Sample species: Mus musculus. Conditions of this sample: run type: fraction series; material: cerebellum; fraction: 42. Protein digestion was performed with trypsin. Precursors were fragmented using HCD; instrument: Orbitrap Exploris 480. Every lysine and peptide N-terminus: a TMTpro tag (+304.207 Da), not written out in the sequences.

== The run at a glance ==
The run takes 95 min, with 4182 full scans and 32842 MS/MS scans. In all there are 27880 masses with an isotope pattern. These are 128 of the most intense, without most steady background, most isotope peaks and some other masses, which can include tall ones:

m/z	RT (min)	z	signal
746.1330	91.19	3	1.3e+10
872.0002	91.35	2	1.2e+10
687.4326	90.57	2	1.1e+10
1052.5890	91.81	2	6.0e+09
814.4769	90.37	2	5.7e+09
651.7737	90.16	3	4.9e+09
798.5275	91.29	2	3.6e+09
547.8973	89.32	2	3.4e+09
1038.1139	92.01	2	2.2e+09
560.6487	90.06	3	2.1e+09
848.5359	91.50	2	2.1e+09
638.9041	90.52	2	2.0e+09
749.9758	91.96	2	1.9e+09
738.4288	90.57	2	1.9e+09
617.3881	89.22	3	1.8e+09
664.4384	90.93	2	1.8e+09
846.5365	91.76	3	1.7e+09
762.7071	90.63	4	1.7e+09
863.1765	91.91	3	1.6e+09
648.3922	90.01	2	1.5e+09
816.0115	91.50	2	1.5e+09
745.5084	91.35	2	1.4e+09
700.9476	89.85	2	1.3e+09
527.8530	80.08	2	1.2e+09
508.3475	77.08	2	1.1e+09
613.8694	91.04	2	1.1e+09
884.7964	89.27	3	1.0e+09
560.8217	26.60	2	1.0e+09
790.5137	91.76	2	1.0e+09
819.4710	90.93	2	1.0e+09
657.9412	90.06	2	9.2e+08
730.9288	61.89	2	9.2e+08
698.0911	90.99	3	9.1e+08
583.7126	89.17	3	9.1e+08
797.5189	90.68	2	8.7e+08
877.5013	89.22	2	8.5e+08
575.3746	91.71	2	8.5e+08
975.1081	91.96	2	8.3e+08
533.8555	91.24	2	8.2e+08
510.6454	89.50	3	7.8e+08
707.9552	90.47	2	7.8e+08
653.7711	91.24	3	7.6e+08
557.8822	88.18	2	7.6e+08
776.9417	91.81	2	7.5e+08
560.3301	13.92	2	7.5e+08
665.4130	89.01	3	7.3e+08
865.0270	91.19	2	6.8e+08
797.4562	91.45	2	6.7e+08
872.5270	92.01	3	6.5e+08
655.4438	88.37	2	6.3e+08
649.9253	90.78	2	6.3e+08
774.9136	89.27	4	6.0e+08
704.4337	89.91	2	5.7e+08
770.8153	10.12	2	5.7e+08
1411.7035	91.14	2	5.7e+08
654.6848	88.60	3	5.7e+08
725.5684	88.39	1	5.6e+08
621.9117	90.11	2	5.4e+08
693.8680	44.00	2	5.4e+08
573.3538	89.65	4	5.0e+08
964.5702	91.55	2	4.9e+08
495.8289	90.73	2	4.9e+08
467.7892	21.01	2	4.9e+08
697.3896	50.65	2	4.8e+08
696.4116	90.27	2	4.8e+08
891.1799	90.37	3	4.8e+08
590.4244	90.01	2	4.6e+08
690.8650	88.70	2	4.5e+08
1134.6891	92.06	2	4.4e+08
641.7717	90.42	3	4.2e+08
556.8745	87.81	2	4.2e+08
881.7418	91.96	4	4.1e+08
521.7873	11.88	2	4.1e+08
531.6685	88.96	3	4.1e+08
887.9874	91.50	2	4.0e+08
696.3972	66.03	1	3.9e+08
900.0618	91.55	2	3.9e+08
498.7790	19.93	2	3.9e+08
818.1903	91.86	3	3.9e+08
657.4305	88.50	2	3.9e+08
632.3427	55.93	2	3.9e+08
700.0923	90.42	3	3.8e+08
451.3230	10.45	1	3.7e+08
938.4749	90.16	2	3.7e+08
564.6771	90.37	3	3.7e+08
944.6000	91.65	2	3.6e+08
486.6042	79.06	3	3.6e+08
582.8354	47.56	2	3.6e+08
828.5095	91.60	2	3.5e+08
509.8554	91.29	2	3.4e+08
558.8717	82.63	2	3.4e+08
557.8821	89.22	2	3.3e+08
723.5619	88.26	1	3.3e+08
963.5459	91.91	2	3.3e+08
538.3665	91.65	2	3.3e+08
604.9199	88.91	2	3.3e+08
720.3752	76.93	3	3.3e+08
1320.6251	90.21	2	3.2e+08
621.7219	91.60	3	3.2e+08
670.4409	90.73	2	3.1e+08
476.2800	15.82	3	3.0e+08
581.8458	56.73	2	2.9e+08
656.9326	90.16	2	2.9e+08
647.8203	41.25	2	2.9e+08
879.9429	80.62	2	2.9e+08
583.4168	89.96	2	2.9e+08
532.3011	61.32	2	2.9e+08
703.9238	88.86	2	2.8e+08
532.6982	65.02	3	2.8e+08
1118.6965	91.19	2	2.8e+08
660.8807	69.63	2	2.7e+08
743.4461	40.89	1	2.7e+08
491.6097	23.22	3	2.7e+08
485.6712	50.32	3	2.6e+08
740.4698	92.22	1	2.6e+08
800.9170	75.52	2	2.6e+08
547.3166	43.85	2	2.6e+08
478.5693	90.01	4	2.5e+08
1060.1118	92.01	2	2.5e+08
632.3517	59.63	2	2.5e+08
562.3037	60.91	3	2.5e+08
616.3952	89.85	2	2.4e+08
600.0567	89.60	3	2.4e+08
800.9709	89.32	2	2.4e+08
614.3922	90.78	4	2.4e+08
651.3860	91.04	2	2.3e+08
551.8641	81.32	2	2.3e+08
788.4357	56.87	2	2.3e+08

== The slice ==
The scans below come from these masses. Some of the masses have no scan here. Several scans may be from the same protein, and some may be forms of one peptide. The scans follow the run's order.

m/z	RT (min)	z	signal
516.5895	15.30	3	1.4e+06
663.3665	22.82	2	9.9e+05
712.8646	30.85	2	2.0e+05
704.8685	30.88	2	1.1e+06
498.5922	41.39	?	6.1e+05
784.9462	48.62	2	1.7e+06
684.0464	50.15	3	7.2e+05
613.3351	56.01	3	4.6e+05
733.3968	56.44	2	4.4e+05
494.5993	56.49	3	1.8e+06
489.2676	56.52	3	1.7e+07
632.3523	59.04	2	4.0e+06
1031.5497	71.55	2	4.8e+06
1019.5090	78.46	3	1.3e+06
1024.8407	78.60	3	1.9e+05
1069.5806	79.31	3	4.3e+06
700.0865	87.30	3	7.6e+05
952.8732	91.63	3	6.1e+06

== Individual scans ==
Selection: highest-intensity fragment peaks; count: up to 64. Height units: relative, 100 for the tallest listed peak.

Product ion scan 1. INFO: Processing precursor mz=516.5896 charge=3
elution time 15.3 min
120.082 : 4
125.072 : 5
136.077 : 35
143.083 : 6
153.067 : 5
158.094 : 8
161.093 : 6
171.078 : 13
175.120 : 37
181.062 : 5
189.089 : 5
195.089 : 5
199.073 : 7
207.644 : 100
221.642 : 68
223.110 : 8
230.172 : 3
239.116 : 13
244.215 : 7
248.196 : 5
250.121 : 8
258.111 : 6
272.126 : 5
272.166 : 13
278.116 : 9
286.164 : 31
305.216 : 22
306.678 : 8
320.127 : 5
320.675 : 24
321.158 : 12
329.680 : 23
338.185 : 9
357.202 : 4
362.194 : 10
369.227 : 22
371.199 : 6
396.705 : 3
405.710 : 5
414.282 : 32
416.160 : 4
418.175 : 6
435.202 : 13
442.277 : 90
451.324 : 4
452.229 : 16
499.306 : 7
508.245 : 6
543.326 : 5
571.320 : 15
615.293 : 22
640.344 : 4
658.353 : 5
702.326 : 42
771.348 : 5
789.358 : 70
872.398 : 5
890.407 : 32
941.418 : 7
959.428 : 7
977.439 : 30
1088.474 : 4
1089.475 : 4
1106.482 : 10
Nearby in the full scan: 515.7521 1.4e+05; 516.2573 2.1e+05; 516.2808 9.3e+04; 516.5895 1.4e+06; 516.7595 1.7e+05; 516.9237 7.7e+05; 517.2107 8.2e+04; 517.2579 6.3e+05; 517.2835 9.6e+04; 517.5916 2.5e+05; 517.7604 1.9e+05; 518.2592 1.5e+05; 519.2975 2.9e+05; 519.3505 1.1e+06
Candidate sequences:
  HESTSSYNYR (secure)
Peak annotations: 442.277 b1, 789.358 y6, 221.642 b1²⁺, 702.326 y5, 175.120 y1, 136.077 imm(Y), 890.407 y7, 414.282 a1, 286.164 b2²⁺, 977.439 y8, 320.675 b3-H2O²⁺, 329.680 b3²⁺, 305.216 tag ion, 615.293 y4, 452.229 y3, 571.320 b2, 171.078 int ST-H2O, 435.202 y3-NH3, 321.158 y2-NH3, 1106.482 y9, 338.185 y2, 278.116 int YN, 158.094 y1-NH3, 250.121 int YN-CO, 959.428 y8-H2O, 371.199 b4-H2O²⁺, 161.093 int ST-CO, 658.353 b3, 189.089 int ST, 543.326 a2, 771.348 y6-H2O, 872.398 y7-H2O, 1089.475 y9-H2O isotope, 1088.474 y9-H2O, 640.344 b3-H2O

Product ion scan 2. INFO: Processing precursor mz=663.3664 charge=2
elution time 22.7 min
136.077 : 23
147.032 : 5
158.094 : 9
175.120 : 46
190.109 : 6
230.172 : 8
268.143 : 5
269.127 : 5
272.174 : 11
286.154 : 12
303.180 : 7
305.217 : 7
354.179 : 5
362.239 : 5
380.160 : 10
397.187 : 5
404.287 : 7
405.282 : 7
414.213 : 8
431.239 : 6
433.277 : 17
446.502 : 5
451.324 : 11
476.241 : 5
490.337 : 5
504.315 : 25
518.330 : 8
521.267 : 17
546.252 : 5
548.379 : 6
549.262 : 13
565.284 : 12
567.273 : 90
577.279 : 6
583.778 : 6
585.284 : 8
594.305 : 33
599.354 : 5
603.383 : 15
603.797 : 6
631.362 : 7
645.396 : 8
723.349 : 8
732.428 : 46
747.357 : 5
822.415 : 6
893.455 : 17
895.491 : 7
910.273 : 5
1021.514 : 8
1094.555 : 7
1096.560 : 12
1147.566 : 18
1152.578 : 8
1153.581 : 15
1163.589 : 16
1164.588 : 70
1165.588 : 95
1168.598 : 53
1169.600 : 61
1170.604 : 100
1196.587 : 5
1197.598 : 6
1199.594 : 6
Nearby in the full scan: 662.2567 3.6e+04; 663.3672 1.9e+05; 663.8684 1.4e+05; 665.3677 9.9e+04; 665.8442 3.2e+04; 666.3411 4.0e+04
Candidate sequences:
  QAVEYQQR (secure)
Peak annotations: 175.120 y1, 732.428 b4, 594.305 y4, 504.315 b2, 136.077 imm(Y), 433.277 b1, 893.455 y7, 603.383 b3, 286.154 y2-NH3, 158.094 y1-NH3, 414.213 y3-NH3, 723.349 y5, 895.491 b5, 405.282 a1, 305.217 tag ion, 303.180 y2, 577.279 y4-NH3, 431.239 y3, 822.415 y6

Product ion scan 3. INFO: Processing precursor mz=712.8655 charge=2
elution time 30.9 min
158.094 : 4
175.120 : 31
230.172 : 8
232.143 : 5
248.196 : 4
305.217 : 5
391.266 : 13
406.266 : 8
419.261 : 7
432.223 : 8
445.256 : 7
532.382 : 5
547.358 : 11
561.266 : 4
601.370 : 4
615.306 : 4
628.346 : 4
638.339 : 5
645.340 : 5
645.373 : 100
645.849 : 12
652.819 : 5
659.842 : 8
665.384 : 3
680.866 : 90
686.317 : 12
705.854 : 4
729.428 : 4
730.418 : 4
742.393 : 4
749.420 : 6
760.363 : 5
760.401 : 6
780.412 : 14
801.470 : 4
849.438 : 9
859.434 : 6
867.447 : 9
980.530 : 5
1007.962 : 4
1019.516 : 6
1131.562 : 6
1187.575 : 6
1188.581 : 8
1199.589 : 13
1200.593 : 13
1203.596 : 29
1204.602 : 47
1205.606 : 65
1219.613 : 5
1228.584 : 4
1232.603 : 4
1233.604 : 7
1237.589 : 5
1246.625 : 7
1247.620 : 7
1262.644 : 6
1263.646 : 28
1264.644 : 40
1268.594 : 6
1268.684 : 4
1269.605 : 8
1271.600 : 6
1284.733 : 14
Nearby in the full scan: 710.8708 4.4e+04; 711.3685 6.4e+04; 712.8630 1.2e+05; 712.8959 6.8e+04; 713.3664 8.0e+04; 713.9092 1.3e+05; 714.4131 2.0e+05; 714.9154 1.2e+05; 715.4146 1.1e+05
Candidate sequences:
  NM[Oxidation]VQAEQER (probable)
Peak annotations: 680.866 prec-CH4SO²⁺, 175.120 y1, 391.266 a1, 432.223 y3, 419.261 b1, 859.434 y7, 760.363 y6, 305.217 tag ion, 158.094 y1-NH3, 601.370 b3-CH4SO, 729.428 b4-CH4SO, 561.266 y4, 1232.603 b8-H2O

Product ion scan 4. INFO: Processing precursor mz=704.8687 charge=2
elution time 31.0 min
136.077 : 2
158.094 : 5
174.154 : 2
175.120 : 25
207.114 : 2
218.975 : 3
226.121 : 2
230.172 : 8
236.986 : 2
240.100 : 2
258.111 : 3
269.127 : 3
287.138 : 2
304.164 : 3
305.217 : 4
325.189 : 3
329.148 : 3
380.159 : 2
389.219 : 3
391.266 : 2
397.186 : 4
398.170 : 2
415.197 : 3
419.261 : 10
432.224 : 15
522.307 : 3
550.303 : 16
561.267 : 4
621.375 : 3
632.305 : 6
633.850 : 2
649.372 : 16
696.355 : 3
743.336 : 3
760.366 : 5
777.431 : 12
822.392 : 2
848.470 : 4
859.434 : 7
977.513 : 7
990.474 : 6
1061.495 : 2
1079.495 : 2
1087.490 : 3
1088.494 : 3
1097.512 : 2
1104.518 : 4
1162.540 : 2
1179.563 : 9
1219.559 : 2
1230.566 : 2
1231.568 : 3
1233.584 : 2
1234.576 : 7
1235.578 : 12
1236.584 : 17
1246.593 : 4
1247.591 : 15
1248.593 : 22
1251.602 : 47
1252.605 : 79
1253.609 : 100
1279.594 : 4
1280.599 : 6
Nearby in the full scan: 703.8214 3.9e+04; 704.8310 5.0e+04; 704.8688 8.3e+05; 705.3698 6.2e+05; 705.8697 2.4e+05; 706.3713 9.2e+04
Relative to scan 3, this peptide measures about 15.99 Da lighter. Shared peaks include scan 3's b1, y1, y3, y4, y6 and y7.
Candidate sequences:
  NMVQAEQER (secure)
Peak annotations: 175.120 y1, 550.303 b2, 649.372 b3, 432.224 y3, 777.431 b4, 419.261 b1, 977.513 b6, 859.434 y7, 990.474 y8, 632.305 y5, 158.094 y1-NH3, 760.366 y6, 561.267 y4, 848.470 b5, 305.217 tag ion, 522.307 a2, 696.355 prec-NH3²⁺, 304.164 y2, 415.197 y3-NH3, 743.336 y6-NH3, 329.148 int QAE, 621.375 a3, 391.266 a1, 287.138 y2-NH3

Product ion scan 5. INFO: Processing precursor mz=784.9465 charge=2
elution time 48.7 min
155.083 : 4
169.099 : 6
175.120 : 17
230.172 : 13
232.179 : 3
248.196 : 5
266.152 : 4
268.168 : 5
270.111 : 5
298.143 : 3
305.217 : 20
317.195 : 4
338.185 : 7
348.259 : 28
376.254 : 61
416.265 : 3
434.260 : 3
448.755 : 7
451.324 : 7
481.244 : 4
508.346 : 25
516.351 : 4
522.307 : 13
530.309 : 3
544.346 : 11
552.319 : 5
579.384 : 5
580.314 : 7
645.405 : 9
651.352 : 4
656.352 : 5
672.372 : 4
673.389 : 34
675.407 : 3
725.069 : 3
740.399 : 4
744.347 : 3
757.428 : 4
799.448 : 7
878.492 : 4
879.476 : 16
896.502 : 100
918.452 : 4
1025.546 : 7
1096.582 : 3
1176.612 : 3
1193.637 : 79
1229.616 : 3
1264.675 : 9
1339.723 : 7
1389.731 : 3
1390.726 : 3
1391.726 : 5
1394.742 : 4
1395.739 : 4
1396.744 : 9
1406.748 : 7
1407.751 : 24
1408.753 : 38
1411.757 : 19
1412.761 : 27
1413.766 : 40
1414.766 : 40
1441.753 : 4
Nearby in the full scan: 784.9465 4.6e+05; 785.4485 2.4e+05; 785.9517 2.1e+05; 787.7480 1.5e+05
Candidate sequences:
  APAEPPATNVAAR (secure)
Peak annotations: 896.502 y9, 1193.637 y12, 376.254 b1, 673.389 b4, 348.259 a1, 305.217 tag ion, 175.120 y1, 879.476 y9-NH3, 544.346 b3, 580.314 int PPATNV, 799.448 y8, 448.755 y9²⁺, 1025.546 y10, 169.099 int PA, 481.244 int PPATN, 317.195 y3, 516.351 a3, 878.492 y9-H2O, 266.152 int PPA, 1096.582 y11, 298.143 int PAE, 1176.612 y12-NH3, 416.265 y4, 530.309 y5

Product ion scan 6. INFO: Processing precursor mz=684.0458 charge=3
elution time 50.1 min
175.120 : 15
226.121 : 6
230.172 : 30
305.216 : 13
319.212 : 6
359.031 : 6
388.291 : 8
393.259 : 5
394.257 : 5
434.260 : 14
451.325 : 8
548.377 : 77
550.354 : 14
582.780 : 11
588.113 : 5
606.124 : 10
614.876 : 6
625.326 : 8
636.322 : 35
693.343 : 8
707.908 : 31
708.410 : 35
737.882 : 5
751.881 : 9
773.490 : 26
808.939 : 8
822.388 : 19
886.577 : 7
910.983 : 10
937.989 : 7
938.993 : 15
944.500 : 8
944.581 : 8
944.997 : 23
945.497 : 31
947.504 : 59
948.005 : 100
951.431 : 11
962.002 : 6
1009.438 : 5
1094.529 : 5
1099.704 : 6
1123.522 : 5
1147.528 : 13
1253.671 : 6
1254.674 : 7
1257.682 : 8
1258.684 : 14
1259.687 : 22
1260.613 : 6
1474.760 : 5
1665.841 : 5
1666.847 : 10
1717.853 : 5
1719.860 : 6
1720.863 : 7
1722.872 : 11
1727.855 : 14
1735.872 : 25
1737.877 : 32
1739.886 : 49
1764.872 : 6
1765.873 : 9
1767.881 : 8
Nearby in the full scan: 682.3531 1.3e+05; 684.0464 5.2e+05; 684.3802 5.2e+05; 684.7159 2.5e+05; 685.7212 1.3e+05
Candidate sequences:
  ESDGEEGRLPQPK (secure)
Peak annotations: 548.377 y2, 636.322 b3, 708.410 y10²⁺ isotope, 707.908 y10²⁺, 773.490 y4, 822.388 b5, 550.354 y7²⁺, 434.260 b1, 305.216 tag ion, 1147.528 b8-NH3, 582.780 b8²⁺, 951.431 b6, 751.881 b11²⁺, 451.325 y1, 808.939 y12²⁺, 693.343 b4, 886.577 y5, 614.876 y8²⁺, 1260.613 b9-NH3, 1099.704 y7

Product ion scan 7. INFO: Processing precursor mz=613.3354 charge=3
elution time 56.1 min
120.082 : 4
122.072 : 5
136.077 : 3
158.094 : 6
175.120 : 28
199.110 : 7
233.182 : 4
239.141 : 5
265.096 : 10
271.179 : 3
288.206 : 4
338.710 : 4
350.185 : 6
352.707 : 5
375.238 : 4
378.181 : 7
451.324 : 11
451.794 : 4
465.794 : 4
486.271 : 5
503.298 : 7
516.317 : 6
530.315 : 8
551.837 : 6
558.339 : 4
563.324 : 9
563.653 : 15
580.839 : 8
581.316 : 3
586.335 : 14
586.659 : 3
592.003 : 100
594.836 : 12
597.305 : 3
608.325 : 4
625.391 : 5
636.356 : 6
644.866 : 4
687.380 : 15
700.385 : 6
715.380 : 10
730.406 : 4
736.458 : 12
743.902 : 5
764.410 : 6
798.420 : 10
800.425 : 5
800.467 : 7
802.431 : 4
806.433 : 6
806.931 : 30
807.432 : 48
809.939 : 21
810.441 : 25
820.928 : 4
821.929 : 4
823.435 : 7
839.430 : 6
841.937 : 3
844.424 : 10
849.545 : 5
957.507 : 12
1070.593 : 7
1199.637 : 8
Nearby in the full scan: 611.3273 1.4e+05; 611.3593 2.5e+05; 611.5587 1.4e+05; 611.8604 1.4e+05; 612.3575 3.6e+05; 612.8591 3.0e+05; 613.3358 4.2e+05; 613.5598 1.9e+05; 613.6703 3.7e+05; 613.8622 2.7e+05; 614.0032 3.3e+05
Candidate sequences:
  NRELLEEM[Oxidation]QSLR (secure)
Peak annotations: 592.003 prec-CH4SO³⁺, 175.120 y1, 687.380 b3-NH3, 586.335 y5-CH4SO, 594.836 b7²⁺, 957.507 y8-CH4SO, 715.380 y6-CH4SO, 844.424 y7-CH4SO, 1199.637 y10-CH4SO, 530.315 b6²⁺, 800.467 b4-NH3, 1070.593 y9-CH4SO, 503.298 y4, 823.435 b11-H2O²⁺, 158.094 y1-NH3, 352.707 b3²⁺, 486.271 y4-NH3, 558.339 b2-NH3, 288.206 y2, 375.238 y3, 465.794 b5²⁺, 271.179 y2-NH3

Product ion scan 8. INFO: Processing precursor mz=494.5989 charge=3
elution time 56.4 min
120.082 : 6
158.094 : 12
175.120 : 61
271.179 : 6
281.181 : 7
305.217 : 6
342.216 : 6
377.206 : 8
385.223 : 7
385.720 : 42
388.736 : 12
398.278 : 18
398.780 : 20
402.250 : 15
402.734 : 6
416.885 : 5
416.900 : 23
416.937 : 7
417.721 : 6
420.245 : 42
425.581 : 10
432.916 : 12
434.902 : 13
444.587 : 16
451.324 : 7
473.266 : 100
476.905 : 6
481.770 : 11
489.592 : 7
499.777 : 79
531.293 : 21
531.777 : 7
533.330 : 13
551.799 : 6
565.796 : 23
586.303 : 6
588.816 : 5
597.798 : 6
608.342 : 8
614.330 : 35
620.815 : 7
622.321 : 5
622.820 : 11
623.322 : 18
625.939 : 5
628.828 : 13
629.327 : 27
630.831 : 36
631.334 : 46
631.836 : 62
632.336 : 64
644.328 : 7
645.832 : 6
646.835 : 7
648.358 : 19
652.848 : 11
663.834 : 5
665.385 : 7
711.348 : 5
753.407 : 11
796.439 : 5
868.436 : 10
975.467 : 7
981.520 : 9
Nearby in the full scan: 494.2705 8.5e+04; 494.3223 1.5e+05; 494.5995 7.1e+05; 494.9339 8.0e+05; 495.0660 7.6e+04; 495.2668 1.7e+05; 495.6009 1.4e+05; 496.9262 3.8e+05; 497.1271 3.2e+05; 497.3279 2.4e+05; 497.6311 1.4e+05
Candidate sequences:
  DLDRM[Oxidation]ENIR (secure)
Peak annotations: 473.266 prec-CH4SO³⁺, 499.777 y8-CH4SO²⁺, 175.120 y1, 420.245 b1, 385.720 y6-CH4SO²⁺, 614.330 y5-CH4SO, 531.293 y4, 648.358 b3, 402.250 y3, 533.330 b2, 158.094 y1-NH3, 531.777 y8²⁺, 385.223 y3-NH3, 402.734 b4²⁺, 417.721 y6²⁺, 305.217 tag ion, 271.179 y2-NH3, 597.798 b7²⁺

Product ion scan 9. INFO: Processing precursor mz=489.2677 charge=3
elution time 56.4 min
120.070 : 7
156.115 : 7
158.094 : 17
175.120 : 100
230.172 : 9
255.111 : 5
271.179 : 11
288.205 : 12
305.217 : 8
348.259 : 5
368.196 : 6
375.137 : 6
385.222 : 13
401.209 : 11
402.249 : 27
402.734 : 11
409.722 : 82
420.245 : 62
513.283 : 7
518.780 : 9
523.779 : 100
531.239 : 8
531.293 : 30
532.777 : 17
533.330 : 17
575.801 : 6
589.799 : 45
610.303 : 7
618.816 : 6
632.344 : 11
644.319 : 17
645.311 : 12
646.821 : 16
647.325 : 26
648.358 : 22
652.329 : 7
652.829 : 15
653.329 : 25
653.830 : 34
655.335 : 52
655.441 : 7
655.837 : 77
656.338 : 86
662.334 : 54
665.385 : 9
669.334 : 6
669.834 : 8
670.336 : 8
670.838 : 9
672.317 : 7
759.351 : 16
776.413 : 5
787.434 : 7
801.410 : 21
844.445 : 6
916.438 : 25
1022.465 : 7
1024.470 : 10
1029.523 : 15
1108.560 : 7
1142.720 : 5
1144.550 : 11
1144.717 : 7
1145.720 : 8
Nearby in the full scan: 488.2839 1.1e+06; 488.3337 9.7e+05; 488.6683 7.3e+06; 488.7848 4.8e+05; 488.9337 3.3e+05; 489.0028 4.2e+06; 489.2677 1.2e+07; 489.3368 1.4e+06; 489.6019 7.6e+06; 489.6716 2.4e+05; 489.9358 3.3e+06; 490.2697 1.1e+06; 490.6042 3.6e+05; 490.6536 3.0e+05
Compared with scan 8, the neutral mass is about 15.99 Da lighter. The peaks in common include that scan's b1, b2, b3, b4²⁺, y1, y3 and y4. Moved by the same mass, divided by the ion's charge: that scan's b7²⁺ to 589.799, y6²⁺ to 409.722, y8²⁺ to 523.779.
Candidate sequences:
  DLDRMENIR (secure)
Peak annotations: 175.120 y1, 523.779 y8²⁺, 409.722 y6²⁺, 420.245 b1, 662.334 y5, 589.799 b7²⁺, 531.293 y4, 402.249 y3, 916.438 y7-NH3, 648.358 b3, 801.410 y6-NH3, 158.094 y1-NH3, 533.330 b2, 532.777 b6²⁺, 644.319 y5-H2O, 1029.523 y8-NH3, 385.222 y3-NH3, 288.205 y2, 645.311 y5-NH3, 402.734 b4²⁺, 401.209 y6-NH3²⁺, 271.179 y2-NH3, 305.217 tag ion, 531.239 int RMEN, 787.434 b4-NH3, 513.283 y4-H2O, 375.137 int MEN

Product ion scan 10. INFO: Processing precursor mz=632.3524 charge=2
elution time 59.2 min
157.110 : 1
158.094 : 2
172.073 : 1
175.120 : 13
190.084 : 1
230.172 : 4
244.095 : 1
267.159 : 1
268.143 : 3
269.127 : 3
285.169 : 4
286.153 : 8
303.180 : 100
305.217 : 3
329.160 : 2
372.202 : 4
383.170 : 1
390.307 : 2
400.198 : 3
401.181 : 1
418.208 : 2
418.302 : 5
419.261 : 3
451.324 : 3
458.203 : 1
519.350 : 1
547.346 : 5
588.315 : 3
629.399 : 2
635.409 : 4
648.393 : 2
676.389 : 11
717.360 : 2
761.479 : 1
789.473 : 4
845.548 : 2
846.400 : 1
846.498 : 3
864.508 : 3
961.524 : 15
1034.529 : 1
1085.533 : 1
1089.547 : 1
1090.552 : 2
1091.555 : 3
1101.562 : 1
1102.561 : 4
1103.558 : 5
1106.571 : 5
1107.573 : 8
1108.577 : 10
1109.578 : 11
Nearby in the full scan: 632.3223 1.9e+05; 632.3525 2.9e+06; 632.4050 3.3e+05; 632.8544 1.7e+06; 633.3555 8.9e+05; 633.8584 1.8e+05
Candidate sequences:
  LEELGDQR (secure)
Peak annotations: 303.180 y2, 961.524 b6, 175.120 y1, 676.389 b3, 286.153 y2-NH3, 547.346 b2, 418.302 b1, 789.473 b4, 285.169 y2-H2O, 305.217 tag ion, 588.315 y5, 400.198 y3-H2O, 846.498 b5, 418.208 y3, 390.307 a1, 158.094 y1-NH3, 648.393 a3, 717.360 y6, 519.350 a2, 244.095 int DQ, 401.181 y3-NH3, 761.479 a4, 458.203 y4-NH3, 157.110 y1-H2O, 846.400 y7

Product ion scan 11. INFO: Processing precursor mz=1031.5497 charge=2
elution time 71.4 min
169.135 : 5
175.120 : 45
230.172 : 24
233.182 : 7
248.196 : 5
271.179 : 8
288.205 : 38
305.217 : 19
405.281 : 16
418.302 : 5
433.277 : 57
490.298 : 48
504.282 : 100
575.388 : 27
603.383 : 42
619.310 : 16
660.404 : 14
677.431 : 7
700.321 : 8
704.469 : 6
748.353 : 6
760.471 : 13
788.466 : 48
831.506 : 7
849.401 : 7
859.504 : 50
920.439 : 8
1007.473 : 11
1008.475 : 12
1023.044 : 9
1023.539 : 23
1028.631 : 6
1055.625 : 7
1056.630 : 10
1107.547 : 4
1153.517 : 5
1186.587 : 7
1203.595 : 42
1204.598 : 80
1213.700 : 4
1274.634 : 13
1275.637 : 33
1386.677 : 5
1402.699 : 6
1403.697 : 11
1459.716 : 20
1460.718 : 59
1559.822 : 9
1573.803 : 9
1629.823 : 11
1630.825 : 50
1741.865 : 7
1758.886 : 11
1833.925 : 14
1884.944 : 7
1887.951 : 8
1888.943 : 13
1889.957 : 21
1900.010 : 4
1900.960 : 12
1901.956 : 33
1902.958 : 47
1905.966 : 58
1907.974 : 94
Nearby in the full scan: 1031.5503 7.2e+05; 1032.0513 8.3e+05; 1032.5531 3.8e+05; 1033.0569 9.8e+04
Candidate sequences:
  QGIGQAPVSATEDSEIR (secure)
Peak annotations: 504.282 y4, 433.277 b1, 859.504 b6, 788.466 b5, 490.298 b2, 175.120 y1, 1203.595 y11, 603.383 b3, 288.205 y2, 575.388 a3, 1459.716 y14, 305.217 tag ion, 405.281 a1, 619.310 y5, 660.404 b4, 1274.634 y12, 760.471 a5, 1008.475 y9 isotope, 1007.473 y9, 1629.823 y16, 1023.044 prec-NH3²⁺, 271.179 y2-NH3, 920.439 y8, 849.401 y7, 831.506 a6, 1055.625 b8, 1402.699 y13, 748.353 y6, 1213.700 b10

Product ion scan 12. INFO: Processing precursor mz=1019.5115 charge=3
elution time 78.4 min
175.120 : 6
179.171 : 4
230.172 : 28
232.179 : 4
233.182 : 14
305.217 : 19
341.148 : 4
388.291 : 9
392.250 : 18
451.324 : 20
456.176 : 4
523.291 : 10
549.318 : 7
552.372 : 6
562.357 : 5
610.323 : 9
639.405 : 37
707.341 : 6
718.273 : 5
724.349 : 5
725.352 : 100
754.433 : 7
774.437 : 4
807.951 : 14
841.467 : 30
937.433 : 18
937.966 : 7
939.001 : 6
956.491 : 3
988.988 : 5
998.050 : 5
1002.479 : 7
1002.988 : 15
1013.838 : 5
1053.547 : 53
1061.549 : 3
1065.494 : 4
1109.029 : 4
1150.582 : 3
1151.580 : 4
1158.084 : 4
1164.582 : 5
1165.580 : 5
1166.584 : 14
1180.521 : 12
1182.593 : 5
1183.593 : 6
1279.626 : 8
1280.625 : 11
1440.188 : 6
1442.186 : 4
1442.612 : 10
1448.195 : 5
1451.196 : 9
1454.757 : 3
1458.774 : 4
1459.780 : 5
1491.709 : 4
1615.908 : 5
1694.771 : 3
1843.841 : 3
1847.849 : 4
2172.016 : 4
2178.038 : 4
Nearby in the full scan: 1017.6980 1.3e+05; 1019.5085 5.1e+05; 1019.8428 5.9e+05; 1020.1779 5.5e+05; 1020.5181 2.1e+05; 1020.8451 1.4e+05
Candidate sequences:
  SMSDPDQDFDKEPDSDSTK (secure)
Peak annotations: 725.352 b4, 1053.547 y7, 639.405 y3, 841.467 y5, 451.324 y1, 305.217 tag ion, 937.433 b6, 392.250 b1, 1002.988 b12²⁺ isotope, 807.951 y9²⁺, 1166.584 y15²⁺, 1180.521 b8, 523.291 b2, 1442.612 b10, 610.323 b3, 754.433 y4, 937.966 b11²⁺, 1002.479 b12²⁺, 552.372 y2, 939.001 y11²⁺, 1183.593 y8 isotope, 707.341 b4-H2O, 1182.593 y8, 1165.580 y8-H2O isotope, 1013.838 prec-NH3³⁺, 718.273 int PDQDFD, 1164.582 y8-H2O, 562.357 int KE, 1065.494 b7, 341.148 int PDQ, 456.176 int DPDQ, 774.437 int DKEP, 956.491 y6

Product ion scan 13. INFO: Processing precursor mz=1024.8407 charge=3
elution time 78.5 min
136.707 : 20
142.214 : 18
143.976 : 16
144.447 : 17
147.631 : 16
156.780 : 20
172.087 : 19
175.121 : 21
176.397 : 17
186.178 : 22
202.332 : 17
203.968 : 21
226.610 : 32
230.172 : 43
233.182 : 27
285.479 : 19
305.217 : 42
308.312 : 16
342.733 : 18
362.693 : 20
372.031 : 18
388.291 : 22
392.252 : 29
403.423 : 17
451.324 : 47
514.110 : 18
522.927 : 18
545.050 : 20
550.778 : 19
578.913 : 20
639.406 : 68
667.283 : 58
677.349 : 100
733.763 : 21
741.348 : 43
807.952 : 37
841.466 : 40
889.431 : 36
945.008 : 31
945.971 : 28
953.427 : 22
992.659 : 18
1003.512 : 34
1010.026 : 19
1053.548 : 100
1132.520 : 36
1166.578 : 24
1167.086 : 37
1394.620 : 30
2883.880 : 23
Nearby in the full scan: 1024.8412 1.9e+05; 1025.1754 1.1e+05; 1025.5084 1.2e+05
Relative to scan 12, this peptide measures about 15.99 Da heavier. Shared peaks include that scan's b1, y1, y3, y5, y7, y9²⁺ and y15²⁺. Moved by the same mass, divided by the ion's charge: scan 12's b4 to 741.348, b6 to 953.427, b11²⁺ to 945.971.
Candidate sequences:
  SM[Oxidation]SDPDQDFDKEPDSDSTK (secure)
Peak annotations: 677.349 b4-CH4SO, 1053.548 y7, 639.406 y3, 451.324 y1, 741.348 b4, 305.217 tag ion, 841.466 y5, 1167.086 y15²⁺ isotope, 807.952 y9²⁺, 889.431 b6-CH4SO, 1132.520 b8-CH4SO, 1003.512 prec-CH4SO³⁺, 1394.620 b10-CH4SO, 392.252 b1, 945.971 b11²⁺, 1166.578 y15²⁺, 953.427 b6

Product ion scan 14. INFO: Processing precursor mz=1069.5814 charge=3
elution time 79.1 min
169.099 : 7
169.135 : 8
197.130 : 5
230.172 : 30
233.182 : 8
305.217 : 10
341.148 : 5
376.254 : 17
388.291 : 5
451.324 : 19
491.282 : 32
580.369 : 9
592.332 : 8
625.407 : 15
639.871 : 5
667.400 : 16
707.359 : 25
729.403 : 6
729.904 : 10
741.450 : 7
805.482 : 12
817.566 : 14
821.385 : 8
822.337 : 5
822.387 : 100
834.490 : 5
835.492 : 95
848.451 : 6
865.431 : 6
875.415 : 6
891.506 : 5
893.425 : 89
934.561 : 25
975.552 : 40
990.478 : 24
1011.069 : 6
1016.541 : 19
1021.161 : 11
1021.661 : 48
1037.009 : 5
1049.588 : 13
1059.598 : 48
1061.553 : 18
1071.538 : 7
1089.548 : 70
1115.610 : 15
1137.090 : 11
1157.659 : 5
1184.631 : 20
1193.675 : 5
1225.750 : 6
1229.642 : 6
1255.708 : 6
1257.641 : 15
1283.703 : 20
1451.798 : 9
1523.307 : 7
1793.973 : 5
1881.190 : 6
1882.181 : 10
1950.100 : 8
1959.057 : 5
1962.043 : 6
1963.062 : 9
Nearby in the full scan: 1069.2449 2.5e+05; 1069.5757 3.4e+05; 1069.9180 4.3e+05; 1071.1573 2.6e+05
Candidate sequences:
  ADTDDAPVPAPAGDQKDVPASEK (secure)
Peak annotations: 822.387 b5, 835.492 y5, 893.425 b6, 1089.548 b8, 1059.598 y15²⁺, 975.552 y13²⁺, 491.282 b2, 934.561 y6, 707.359 b4, 990.478 b7, 451.324 y1, 1061.553 a8, 376.254 b1, 667.400 y3, 1257.641 b10, 1049.588 y7, 805.482 y9²⁺, 1137.090 b17²⁺, 305.217 tag ion, 580.369 y2, 169.135 int PV-CO, 1950.100 y13, 592.332 b3, 741.450 y8²⁺, 1071.538 b8-H2O, 169.099 int AP, 875.415 b6-H2O, 865.431 a6, 1229.642 a10, 1011.069 y14²⁺, 197.130 int PV, 1157.659 y17²⁺, 891.506 y11²⁺, 341.148 int PAGD

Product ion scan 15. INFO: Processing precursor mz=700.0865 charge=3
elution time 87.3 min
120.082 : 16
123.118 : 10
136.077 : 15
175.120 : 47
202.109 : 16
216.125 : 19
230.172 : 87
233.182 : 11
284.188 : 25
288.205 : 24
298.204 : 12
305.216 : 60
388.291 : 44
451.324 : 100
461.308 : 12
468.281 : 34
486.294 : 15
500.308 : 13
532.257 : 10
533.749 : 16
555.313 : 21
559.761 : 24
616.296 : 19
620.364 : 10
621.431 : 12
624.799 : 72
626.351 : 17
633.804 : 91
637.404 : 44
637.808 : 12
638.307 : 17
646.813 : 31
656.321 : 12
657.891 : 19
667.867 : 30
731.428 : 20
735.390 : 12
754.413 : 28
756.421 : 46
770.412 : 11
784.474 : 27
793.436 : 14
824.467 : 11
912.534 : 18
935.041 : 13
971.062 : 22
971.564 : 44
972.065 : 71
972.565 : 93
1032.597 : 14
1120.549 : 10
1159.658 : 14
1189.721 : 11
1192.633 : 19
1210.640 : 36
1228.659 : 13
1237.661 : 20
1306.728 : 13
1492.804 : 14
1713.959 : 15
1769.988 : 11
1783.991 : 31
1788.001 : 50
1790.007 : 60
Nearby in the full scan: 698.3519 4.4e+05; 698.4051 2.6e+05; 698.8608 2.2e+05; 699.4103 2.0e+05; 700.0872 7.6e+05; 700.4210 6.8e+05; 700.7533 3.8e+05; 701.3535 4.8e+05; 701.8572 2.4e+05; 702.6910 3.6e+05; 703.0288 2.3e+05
Candidate sequences:
  YSAQKQFWK (secure)
Peak annotations: 451.324 y1, 305.216 tag ion, 637.404 y2, 468.281 b1, 754.413 b4, 784.474 y3, 555.313 b2, 731.428 b7²⁺, 657.891 b6²⁺, 912.534 y4, 626.351 b3, 120.082 imm(F), 136.077 imm(Y), 824.467 b8²⁺

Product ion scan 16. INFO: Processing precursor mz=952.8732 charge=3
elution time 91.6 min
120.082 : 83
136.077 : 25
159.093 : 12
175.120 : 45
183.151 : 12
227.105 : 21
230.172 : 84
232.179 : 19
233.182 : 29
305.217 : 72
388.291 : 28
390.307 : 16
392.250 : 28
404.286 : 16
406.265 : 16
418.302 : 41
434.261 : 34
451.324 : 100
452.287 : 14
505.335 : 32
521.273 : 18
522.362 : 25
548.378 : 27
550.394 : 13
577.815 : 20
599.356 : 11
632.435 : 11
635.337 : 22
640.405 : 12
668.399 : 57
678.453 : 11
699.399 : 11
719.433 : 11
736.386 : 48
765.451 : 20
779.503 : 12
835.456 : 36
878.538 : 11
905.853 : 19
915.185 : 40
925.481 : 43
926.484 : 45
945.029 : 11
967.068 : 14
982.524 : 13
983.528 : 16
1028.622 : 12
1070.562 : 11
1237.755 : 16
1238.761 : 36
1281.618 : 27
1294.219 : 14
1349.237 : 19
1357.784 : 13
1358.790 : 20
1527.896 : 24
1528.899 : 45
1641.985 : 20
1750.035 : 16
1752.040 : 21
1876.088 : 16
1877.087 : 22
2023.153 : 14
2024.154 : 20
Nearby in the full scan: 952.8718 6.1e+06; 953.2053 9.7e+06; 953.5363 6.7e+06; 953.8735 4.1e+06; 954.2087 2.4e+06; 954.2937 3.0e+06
Candidate sequences:
  ESNTVFSFLGLKPRPASTAEP (probable)
Peak annotations: 120.082 imm(F), 305.217 tag ion, 736.386 b4, 1528.899 y12 isotope, 926.484 y9 isotope, 925.481 y9, 835.456 b5, 434.261 b1, 1527.896 y12, 635.337 b3, 227.105 y2-H2O, 1358.790 y10 isotope, 406.265 a1, 983.528 b6 isotope, 1357.784 y10, 982.524 b6

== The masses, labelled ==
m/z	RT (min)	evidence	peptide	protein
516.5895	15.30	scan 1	HESTSSYNYR	Itpr1
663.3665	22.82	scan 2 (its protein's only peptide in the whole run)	QAVEYQQR	Vps8 (rests on one peptide)
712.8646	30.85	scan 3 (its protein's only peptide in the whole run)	NM[Oxidation]VQAEQER	Htt (rests on one peptide)
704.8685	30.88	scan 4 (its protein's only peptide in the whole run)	NMVQAEQER	Htt (rests on one peptide)
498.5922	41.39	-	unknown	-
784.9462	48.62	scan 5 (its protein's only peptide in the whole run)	APAEPPATNVAAR	Znf592 (rests on one peptide)
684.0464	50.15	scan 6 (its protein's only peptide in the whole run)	ESDGEEGRLPQPK	Mtcl1 (rests on one peptide)
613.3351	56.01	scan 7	NRELLEEM[Oxidation]QSLR	Cdc42bpb
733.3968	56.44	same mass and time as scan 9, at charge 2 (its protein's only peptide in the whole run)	DLDRMENIR	Apeh (rests on one peptide)
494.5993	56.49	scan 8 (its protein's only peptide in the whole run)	DLDRM[Oxidation]ENIR	Apeh (rests on one peptide)
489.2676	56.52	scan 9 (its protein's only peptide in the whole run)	DLDRMENIR	Apeh (rests on one peptide)
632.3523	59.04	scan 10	LEELGDQR	Itpr1
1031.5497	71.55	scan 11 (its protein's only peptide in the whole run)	QGIGQAPVSATEDSEIR	Adck1 (rests on one peptide)
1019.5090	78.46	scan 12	SMSDPDQDFDKEPDSDSTK	Cdc42bpb
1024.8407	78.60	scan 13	SM[Oxidation]SDPDQDFDKEPDSDSTK	Cdc42bpb
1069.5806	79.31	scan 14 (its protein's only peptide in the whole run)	ADTDDAPVPAPAGDQKDVPASEK	Nucb1 (rests on one peptide)
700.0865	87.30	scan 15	YSAQKQFWK	Itpr1
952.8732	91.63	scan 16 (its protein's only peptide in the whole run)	ESNTVFSFLGLKPRPASTAEP	Sh3bgrl2 (rests on one peptide)

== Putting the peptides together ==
- Scans 1, 10 and 15: 3 peptides of Inositol 1,4,5-trisphosphate-gated calcium channel ITPR1 (Itpr1, P11881). These scans cover residues 66-74, 538-545 and 1165-1174 of its 2749 residues.
- Scans 7, 12 and 13: 2 peptides of Serine/threonine-protein kinase MRCK beta (Cdc42bpb, Q7TT50). These scans cover residues 918-929 and 1659-1677 of its 1713 residues.